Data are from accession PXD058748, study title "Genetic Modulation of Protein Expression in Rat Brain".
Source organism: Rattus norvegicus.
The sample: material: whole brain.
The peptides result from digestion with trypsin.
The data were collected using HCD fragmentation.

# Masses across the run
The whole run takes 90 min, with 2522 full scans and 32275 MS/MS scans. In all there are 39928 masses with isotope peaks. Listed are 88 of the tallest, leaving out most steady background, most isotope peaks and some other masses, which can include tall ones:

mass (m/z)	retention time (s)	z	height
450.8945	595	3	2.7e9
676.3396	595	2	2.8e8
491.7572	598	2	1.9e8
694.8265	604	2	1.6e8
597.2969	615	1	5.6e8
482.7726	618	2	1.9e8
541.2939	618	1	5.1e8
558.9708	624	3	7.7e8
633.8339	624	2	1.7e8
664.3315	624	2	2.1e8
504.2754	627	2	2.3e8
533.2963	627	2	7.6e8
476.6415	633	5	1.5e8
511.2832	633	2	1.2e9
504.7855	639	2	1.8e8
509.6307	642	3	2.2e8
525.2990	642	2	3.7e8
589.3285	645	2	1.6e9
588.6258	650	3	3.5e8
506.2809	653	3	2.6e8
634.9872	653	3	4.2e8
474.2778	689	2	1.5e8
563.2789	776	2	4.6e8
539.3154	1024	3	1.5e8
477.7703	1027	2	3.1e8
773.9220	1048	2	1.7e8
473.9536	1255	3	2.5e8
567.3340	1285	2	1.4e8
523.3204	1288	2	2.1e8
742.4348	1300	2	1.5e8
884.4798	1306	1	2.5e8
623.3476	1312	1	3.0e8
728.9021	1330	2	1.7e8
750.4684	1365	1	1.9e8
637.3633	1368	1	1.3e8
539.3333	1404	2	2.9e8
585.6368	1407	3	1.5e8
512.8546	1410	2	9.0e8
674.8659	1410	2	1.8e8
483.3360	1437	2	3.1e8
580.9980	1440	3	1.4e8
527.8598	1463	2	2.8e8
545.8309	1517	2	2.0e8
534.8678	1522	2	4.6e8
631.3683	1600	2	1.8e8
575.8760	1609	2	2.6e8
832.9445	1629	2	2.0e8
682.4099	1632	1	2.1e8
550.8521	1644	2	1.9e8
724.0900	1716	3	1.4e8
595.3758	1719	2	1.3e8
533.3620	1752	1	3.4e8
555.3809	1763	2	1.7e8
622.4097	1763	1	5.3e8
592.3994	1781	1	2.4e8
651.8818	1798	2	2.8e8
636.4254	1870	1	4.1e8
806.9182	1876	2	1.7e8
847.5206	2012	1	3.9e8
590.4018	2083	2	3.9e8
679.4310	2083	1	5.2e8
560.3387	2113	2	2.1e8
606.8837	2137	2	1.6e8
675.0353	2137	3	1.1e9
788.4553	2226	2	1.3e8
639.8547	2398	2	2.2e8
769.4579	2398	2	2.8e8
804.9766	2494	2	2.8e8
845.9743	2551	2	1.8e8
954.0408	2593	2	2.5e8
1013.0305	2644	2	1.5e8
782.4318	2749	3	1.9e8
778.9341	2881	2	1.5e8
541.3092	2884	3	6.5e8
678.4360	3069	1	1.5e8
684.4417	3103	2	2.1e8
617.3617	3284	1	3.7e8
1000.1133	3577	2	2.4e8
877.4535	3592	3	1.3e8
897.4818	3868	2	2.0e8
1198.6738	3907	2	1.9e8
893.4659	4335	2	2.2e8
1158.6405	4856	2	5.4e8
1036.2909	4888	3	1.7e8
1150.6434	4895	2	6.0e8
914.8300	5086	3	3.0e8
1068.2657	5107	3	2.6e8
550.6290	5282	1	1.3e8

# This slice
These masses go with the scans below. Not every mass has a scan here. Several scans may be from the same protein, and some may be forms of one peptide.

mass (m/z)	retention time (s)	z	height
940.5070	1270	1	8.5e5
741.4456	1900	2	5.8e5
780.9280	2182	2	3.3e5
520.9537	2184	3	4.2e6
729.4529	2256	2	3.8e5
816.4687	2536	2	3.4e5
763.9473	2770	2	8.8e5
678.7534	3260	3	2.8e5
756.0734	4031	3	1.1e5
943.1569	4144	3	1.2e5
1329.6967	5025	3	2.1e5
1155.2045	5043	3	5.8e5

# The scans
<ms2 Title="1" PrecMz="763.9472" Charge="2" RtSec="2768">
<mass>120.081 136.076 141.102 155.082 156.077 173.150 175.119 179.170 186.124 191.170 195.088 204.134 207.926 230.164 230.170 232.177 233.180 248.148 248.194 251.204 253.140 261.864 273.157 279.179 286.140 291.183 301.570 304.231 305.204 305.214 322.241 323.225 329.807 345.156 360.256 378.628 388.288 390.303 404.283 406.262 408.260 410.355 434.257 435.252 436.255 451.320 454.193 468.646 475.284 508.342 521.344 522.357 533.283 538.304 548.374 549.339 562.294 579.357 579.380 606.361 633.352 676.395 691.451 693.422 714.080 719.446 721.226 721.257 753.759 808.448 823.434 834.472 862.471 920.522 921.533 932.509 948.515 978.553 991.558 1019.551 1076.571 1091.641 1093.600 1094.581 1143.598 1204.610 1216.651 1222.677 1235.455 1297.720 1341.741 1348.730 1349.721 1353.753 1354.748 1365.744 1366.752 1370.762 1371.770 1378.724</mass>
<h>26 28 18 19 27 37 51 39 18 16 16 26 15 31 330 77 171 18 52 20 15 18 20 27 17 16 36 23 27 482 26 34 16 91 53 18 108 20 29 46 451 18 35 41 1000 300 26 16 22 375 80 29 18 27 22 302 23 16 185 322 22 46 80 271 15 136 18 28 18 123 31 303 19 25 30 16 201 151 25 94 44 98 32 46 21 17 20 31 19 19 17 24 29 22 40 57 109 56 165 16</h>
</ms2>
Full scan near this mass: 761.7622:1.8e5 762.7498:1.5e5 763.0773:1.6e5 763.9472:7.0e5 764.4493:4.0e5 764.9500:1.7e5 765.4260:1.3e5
Putative IDs: {"(+304.21)-MLGEVGGQK(+304.21)": "98%"}
Annotation: internal-GEV = 286.140, tag ion = 305.214, a1 = 408.260, b1 = 436.255, y1 = 451.320, a2 = 521.344, b2 = 549.339, y2 = 579.380, b3 = 606.361, y4-17 = 676.395, y4 = 693.422, b5 = 834.472, a7 = 920.522, y6 = 921.533, b7 = 948.515, y7 = 978.553, b8 = 1076.571, y8 = 1091.641

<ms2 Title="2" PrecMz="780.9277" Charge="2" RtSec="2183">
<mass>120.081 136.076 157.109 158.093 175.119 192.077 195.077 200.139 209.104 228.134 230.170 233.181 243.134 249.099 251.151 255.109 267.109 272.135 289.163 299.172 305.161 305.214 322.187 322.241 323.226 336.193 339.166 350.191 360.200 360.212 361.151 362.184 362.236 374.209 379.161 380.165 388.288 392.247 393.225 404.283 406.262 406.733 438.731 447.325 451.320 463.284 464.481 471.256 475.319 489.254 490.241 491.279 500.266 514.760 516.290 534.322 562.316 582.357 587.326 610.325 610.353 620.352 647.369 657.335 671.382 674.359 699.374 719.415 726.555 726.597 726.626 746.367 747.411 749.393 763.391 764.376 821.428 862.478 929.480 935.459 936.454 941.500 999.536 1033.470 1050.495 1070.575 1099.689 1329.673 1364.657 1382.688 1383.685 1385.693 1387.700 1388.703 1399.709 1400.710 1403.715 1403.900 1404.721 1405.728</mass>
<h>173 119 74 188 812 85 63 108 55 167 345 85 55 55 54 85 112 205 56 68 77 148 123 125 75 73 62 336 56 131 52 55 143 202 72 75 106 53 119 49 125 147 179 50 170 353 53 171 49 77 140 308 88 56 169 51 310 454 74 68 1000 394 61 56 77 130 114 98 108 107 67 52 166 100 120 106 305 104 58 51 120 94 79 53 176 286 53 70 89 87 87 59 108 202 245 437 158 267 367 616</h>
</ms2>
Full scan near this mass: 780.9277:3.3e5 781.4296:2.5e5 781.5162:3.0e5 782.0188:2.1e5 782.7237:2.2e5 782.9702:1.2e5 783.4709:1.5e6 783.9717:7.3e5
Putative IDs: {"(+304.21)-GEAHLELNAFR": "99%"}
Annotation: imm. F = 120.081, y1-18 = 157.109, y1-17 = 158.093, y1 = 175.119, internal-LNA = 299.172, y2-17 = 305.161, tag ion = 305.214, y2 = 322.187, b1 = 362.236, y3 = 393.225, b5^2 = 406.733, a2 = 463.284, b6^2 = 471.256, y4-18 = 489.254, y4-17 = 490.241, b2 = 491.279, a3 = 534.322, b3 = 562.316, y5 = 620.352, a4 = 671.382, b4 = 699.374, y6 = 749.393, y7 = 862.478, b6 = 941.500, y8 = 999.536, y9 = 1070.575

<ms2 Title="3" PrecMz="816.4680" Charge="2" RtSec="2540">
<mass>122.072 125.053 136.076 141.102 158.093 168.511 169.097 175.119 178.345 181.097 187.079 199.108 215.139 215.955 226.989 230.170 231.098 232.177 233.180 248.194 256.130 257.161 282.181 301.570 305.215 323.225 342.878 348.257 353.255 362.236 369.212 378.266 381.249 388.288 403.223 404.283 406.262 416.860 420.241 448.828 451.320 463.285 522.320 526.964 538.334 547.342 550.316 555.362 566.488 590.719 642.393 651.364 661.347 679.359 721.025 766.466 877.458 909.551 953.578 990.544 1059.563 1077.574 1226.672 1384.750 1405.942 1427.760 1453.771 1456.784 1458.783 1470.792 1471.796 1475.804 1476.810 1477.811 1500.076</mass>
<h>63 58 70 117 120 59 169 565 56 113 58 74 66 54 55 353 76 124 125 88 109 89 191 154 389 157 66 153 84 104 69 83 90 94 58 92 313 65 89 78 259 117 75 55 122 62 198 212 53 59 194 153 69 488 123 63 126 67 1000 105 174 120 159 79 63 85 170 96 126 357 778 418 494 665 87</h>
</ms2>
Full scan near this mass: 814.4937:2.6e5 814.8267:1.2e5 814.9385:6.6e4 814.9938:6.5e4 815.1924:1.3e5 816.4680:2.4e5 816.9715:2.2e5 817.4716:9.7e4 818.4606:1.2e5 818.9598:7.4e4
Putative IDs: {"(+304.21)-TGSEPTLSPALVR": "99%"}
Annotation: y1-17 = 158.093, y1 = 175.119, internal-SPA = 256.130, y2-17 = 257.161, internal-PAL = 282.181, tag ion = 305.215, internal-LSPA = 369.212, a1 = 378.266, internal-PALV = 381.249, b1 = 406.262, b2 = 463.285, a3 = 522.320, y5-17 = 538.334, b3 = 550.316, y5 = 555.362, y6 = 642.393, a4 = 651.364, b4-18 = 661.347, b4 = 679.359, b6 = 877.458, y9 = 953.578, b7 = 990.544, b8-18 = 1059.563, b8 = 1077.574, y12 = 1226.672

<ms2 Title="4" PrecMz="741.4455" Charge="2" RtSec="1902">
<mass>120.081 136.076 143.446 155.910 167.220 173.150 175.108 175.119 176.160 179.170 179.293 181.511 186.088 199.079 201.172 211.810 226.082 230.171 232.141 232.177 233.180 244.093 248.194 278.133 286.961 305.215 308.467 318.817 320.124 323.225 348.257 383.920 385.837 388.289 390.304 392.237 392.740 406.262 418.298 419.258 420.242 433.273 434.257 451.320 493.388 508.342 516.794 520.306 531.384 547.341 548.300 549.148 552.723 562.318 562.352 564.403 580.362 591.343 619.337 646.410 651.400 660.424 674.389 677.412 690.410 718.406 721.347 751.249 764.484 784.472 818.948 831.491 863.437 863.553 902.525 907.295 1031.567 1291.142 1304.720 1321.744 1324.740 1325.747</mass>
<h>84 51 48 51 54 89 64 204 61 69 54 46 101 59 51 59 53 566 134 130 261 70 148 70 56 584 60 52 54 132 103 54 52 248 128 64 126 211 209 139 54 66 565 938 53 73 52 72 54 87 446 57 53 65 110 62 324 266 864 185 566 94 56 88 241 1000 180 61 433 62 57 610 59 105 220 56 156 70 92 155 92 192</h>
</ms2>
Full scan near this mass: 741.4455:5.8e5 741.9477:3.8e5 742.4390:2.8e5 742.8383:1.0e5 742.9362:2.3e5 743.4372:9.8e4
Putative IDs: {"(+304.21)-ENAVLAEK(+304.21)": "99%"}
Annotation: internal-NA = 186.088, tag ion = 305.215, a1 = 406.262, b1 = 434.257, y1 = 451.320, a2 = 520.306, b2 = 548.300, y2-18 = 562.352, y2 = 580.362, a3 = 591.343, b3 = 619.337, y3 = 651.400, a4 = 690.410, b4 = 718.406, y4 = 764.484, b5 = 831.491, y5 = 863.553, b6 = 902.525, b7 = 1031.567

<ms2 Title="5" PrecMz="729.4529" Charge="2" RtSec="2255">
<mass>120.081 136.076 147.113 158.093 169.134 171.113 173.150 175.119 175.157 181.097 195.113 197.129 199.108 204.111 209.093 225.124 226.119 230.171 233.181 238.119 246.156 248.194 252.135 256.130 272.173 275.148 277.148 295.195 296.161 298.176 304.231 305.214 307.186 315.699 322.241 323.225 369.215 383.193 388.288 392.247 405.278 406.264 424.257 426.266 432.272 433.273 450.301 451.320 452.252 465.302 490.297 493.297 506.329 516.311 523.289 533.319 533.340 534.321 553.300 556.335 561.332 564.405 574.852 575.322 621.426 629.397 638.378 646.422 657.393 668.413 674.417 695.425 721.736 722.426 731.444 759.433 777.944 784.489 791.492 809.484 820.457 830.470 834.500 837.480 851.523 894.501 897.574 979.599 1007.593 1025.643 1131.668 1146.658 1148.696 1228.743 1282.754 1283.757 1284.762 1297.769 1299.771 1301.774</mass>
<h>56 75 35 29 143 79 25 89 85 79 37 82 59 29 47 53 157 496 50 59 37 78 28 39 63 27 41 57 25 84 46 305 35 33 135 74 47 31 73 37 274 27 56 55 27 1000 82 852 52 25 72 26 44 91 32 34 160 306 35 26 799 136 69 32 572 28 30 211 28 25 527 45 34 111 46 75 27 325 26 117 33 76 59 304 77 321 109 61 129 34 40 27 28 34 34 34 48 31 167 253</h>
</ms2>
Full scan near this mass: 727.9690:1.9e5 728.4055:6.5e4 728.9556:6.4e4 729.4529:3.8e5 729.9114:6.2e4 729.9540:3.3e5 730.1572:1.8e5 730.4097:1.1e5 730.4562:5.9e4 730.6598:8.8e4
Putative IDs: {"(+304.21)-QQLYGIK(+304.21)": "80%"}
Annotation: imm. Y = 136.076, internal-GI = 171.113, tag ion = 305.214, a1 = 405.278, b1 = 433.273, y1 = 451.320, a2 = 533.340, b2 = 561.332, y2 = 564.405, y3 = 621.426, a3 = 646.422, b3-17 = 657.393, b3 = 674.417, y4 = 784.489, a4 = 809.484, b4-17 = 820.457, b4 = 837.480, b5 = 894.501, y5 = 897.574, b6 = 1007.593

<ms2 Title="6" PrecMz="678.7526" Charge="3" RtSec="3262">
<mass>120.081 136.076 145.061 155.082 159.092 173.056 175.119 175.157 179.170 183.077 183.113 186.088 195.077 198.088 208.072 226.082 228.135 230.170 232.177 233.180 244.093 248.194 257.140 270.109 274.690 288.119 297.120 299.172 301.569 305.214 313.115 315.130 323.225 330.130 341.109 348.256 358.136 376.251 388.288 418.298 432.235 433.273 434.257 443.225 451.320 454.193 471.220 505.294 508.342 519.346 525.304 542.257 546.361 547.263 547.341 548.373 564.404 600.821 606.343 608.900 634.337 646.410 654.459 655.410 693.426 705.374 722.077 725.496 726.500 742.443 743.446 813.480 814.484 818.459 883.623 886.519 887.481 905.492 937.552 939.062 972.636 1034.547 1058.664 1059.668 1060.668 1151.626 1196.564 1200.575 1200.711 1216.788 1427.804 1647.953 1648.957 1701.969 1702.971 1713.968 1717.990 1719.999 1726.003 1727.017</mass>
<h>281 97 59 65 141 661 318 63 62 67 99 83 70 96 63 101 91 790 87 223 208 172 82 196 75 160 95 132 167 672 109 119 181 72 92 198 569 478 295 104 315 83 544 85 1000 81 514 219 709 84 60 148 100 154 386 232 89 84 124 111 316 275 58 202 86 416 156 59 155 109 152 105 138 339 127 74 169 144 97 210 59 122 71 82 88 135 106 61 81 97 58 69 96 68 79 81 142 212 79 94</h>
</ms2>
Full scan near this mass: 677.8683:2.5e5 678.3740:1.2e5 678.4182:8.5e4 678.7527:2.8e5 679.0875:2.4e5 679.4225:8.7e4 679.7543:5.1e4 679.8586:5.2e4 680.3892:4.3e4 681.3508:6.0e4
Putative IDs: {"(+304.21)-AEEALSFVK(+304.21)K(+304.21)": "99%"}
Annotation: imm. F = 120.081, tag ion = 305.214, internal-EEA = 330.130, a1 = 348.256, b1 = 376.251, y1 = 451.320, b2 = 505.294, a3 = 606.343, y5^2 = 608.900, b3 = 634.337, b4 = 705.374, b5 = 818.459, y2 = 883.623, b6-18 = 887.481, b6 = 905.492, b7-18 = 1034.547, b8 = 1151.626, y5 = 1216.788

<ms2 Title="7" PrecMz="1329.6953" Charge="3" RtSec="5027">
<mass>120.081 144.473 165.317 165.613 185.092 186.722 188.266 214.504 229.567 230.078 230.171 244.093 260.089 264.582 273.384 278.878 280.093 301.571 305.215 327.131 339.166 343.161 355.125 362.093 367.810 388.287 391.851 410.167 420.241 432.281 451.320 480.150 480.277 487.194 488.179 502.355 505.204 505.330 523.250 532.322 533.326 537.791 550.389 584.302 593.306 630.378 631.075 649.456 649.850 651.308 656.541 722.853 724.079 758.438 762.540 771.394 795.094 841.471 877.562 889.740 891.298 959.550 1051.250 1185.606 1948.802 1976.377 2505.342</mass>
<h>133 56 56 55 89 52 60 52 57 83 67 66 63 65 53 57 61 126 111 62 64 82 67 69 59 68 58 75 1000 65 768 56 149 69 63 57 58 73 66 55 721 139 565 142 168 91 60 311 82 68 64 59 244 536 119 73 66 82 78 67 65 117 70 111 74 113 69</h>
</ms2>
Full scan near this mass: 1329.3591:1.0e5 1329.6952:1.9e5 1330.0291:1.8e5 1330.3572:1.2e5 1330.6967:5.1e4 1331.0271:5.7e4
Putative IDs: {"(+304.21)-DLPQTM(+15.99)DQIQDQFNDLVISDGSSLEDLVVK(+304.21)": "90%"}
Annotation: imm. F = 120.081, internal-ND = 230.078, internal-DQ = 244.093, internal-SDG = 260.089, tag ion = 305.215, internal-NDL = 343.161, b1 = 420.241, y1 = 451.320, internal-DQFN = 505.204, a2 = 505.330, b2 = 533.326, y2 = 550.389, b3 = 630.378, y3 = 649.456, b4 = 758.438, y4 = 762.540, b5-18 = 841.471, y5 = 877.562, b8-64 = 1185.606

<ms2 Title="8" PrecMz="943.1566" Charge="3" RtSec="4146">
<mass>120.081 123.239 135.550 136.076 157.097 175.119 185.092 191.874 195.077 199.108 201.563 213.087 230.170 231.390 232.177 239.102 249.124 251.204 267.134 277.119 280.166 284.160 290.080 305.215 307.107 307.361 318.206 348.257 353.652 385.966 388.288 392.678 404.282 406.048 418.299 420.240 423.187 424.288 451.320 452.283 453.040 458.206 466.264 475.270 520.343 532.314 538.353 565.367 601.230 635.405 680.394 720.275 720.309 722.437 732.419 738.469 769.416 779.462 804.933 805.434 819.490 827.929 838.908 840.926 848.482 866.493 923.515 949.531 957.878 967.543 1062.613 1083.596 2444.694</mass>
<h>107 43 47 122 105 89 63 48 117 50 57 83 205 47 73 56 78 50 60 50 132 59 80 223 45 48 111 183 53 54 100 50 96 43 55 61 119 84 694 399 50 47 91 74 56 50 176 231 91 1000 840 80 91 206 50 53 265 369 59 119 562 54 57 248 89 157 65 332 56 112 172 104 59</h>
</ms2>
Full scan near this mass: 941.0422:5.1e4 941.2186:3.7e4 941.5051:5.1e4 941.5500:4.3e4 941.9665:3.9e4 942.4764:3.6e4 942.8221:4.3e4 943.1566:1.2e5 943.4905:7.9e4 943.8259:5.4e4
Putative IDs: {"(+304.21)-FIDVSTLC(+57.02)EM(+15.99)LDYTPSPSK(+304.21)": "99%"}
Annotation: imm. F = 120.081, imm. Y = 136.076, internal-PS-28 = 157.097, internal-PS = 185.092, internal-TP = 199.108, internal-C(+57.02)E = 290.080, tag ion = 305.215, y3^2 = 318.206, a1 = 424.288, y1 = 451.320, b1 = 452.283, y2-18 = 520.343, y2 = 538.353, b2 = 565.367, y3 = 635.405, b3 = 680.394, y4 = 722.437, b4 = 779.462, y5 = 819.490, b5-18 = 848.482, b5 = 866.493, b6-18 = 949.531, b6 = 967.543, b7-18 = 1062.613, y7 = 1083.596

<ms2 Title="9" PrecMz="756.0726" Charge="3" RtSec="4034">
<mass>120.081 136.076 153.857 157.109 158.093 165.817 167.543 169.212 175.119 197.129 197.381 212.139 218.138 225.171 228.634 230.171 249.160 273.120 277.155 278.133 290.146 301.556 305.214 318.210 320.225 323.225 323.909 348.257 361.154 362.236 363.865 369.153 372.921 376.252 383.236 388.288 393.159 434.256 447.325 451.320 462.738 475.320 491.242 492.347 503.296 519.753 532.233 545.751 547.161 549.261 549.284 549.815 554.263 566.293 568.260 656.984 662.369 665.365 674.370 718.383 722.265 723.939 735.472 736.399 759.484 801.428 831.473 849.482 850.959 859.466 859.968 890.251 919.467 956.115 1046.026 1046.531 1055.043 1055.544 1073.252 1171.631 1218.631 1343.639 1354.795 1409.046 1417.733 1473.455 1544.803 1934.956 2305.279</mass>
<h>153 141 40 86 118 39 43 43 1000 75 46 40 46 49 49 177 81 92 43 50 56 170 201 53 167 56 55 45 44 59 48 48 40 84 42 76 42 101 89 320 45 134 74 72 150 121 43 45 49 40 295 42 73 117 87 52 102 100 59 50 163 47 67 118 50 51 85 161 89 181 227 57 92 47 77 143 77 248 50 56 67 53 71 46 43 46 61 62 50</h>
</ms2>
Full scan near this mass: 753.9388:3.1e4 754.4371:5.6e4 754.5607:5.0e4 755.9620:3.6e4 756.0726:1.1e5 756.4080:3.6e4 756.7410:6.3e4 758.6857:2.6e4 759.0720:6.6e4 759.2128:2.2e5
Putative IDs: {"(+304.21)-EDLQELNDRLAVYIDR": "99%"}
Annotation: imm. Y = 136.076, y1-18 = 157.109, y1-17 = 158.093, y1 = 175.119, y2-17 = 273.120, y2 = 290.146, tag ion = 305.214, b1 = 434.256, y8^2 = 503.296, y4-17 = 549.261, b2 = 549.284, y4 = 566.293, b3 = 662.369, y5 = 665.365, y11^2 = 674.370, y6-18 = 718.383, y6 = 736.399, b11^2 = 801.428, y7-18 = 831.473, y7 = 849.482, b12^2 = 850.959, y14^2 = 859.466, y14^2 isotope = 859.968, b5 = 919.467, b9 = 1417.733

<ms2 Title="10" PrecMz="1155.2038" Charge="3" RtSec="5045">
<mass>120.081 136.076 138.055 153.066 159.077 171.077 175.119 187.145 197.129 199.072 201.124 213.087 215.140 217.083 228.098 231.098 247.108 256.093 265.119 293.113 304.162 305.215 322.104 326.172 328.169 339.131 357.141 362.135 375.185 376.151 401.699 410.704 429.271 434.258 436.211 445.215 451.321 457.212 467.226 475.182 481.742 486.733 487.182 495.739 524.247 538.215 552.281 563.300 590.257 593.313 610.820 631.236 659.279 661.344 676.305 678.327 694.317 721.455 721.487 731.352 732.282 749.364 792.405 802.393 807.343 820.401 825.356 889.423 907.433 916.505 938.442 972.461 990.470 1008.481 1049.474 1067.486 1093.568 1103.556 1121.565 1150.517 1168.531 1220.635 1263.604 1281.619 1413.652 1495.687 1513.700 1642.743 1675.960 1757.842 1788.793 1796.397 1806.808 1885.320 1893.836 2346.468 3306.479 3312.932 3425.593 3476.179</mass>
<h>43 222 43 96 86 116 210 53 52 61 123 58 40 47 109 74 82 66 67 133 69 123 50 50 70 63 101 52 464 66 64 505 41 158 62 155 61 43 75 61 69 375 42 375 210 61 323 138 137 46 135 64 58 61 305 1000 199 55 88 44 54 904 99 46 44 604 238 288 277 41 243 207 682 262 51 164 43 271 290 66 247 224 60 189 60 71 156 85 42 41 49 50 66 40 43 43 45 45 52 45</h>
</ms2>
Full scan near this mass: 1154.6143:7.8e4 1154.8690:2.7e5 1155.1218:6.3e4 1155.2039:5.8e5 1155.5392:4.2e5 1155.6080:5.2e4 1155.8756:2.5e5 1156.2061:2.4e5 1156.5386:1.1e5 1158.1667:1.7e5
Putative IDs: {"(+304.21)-EEDAASTLVTGSEYETMLTEIM(+15.99)SMGYER": "40%", "(+304.21)-EEDAASTLVTGSEYETM(+15.99)LTEIMSMGYER": "35%", "(+304.21)-EEDAASTLVTGSEYETMLTEIMSM(+15.99)GYER": "20%"}
Annotation (best match): imm. Y = 136.076, internal-AS = 159.077, y1 = 175.119, internal-TL-28 = 187.145, internal-TL-18 = 197.129, internal-SE-18 = 199.072, internal-VT = 201.124, internal-ET-18 = 213.087, internal-TL = 215.140, internal-SE = 217.083, internal-ET = 231.098, internal-EY-28 = 265.119, internal-EY = 293.113, y2 = 304.162, tag ion = 305.215, b1 = 434.258, y3 = 467.226, y4 = 524.247, b2 = 563.300, b3 = 678.327, b4-18 = 731.352, b4 = 749.364, a5 = 792.405, b5-18 = 802.393, b5 = 820.401, y7-64 = 825.356, b6-18 = 889.423, b6 = 907.433, y8-64 = 938.442, b7-18 = 990.470, b7 = 1008.481, y9-64 = 1067.486, a8 = 1093.568, b8-18 = 1103.556, b8 = 1121.565, y10-64 = 1168.531, b9 = 1220.635, y11-64 = 1281.619, y13-64 = 1513.700, y14-64 = 1642.743, b14 = 1757.842

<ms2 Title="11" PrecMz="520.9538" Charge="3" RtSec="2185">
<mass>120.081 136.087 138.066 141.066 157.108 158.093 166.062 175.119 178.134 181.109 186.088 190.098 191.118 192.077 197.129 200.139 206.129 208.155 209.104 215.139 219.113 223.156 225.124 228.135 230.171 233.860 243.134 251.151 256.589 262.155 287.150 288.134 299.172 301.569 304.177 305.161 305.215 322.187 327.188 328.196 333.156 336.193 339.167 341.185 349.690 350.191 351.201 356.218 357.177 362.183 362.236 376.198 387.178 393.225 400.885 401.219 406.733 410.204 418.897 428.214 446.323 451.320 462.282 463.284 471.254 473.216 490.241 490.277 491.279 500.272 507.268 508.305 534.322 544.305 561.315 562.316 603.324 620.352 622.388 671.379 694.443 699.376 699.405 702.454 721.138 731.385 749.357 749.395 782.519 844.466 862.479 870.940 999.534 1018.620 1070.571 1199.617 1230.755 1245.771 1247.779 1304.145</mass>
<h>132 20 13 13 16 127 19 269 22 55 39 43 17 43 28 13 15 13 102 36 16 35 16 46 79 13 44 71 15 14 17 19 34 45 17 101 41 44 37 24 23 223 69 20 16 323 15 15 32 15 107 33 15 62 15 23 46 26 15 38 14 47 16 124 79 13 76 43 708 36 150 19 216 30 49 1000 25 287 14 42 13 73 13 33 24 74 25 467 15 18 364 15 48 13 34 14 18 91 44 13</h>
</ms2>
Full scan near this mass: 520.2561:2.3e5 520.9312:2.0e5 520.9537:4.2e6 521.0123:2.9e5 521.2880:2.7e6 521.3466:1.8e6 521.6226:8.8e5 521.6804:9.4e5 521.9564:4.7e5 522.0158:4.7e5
The same neutral mass as scan 2, in a different charge state and at about the same time. Recurring here: that scan's y1, y2, y3, y5, y6, y7, y8 and y9.
Putative IDs: {"(+304.21)-GEAHLELNAFR": "99%"}
Annotation: imm. F = 120.081, y1-18 = 157.108, y1-17 = 158.093, y1 = 175.119, internal-AH-28 = 181.109, internal-NA = 186.088, internal-AF-28 = 191.118, internal-LN-28 = 200.139, internal-AH = 209.104, internal-LE-28 = 215.139, internal-AF = 219.113, internal-HL-28 = 223.156, internal-LE-18 = 225.124, internal-LN = 228.135, internal-LE = 243.134, internal-HL = 251.151, internal-LNA = 299.172, y2-18 = 304.177, y2-17 = 305.161, tag ion = 305.215, y2 = 322.187, internal-NAF = 333.156, internal-ELN-18 = 339.167, b4-18^2 = 341.185, b4^2 = 350.191, internal-LEL = 356.218, internal-ELN = 357.177, b1 = 362.236, y3-17 = 376.198, y3 = 393.225, b5^2 = 406.733, internal-ELNA = 428.214, a2 = 463.284, b6^2 = 471.254, y4-17 = 490.241, b2 = 491.279, y8^2 = 500.272, y4 = 507.268, a3 = 534.322, b3-18 = 544.305, b3 = 562.316, y5-17 = 603.324, y5 = 620.352, a4 = 671.379, b4 = 699.376, y6-18 = 731.385, y6 = 749.395, y7-18 = 844.466, y7 = 862.479, y8 = 999.534, y9 = 1070.571, y10 = 1199.617

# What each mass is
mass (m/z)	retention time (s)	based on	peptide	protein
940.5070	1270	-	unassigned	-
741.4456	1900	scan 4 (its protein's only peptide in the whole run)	(+304.21)-ENAVLAEK(+304.21)	Qsox1 (rests on one peptide)
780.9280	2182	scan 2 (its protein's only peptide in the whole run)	(+304.21)-GEAHLELNAFR	Atp9a (rests on one peptide)
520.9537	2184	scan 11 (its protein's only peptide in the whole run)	(+304.21)-GEAHLELNAFR	Atp9a (rests on one peptide)
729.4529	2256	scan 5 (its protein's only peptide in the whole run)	(+304.21)-QQLYGIK(+304.21) (uncertain)	Slc25a51, if the peptide is right (rests on one peptide)
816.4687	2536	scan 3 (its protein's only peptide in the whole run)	(+304.21)-TGSEPTLSPALVR	Bcar3 (rests on one peptide)
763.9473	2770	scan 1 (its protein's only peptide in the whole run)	(+304.21)-MLGEVGGQK(+304.21)	Tmem101 (rests on one peptide)
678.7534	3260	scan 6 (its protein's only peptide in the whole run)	(+304.21)-AEEALSFVK(+304.21)K(+304.21)	Fundc2 (rests on one peptide)
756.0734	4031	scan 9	(+304.21)-EDLQELNDRLAVYIDR	Lmna
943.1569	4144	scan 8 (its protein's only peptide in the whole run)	(+304.21)-FIDVSTLC(+57.02)EM(+15.99)LDYTPSPSK(+304.21)	Mpi (rests on one peptide)
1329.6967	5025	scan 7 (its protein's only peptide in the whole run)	(+304.21)-DLPQTM(+15.99)DQIQDQFNDLVISDGSSLEDLVVK(+304.21)	Paip2 (rests on one peptide)
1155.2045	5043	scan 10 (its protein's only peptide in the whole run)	(+304.21)-EEDAASTLVTGSEYETMLTEIM(+15.99)SMGYER (site uncertain)	Rad23a (rests on one peptide)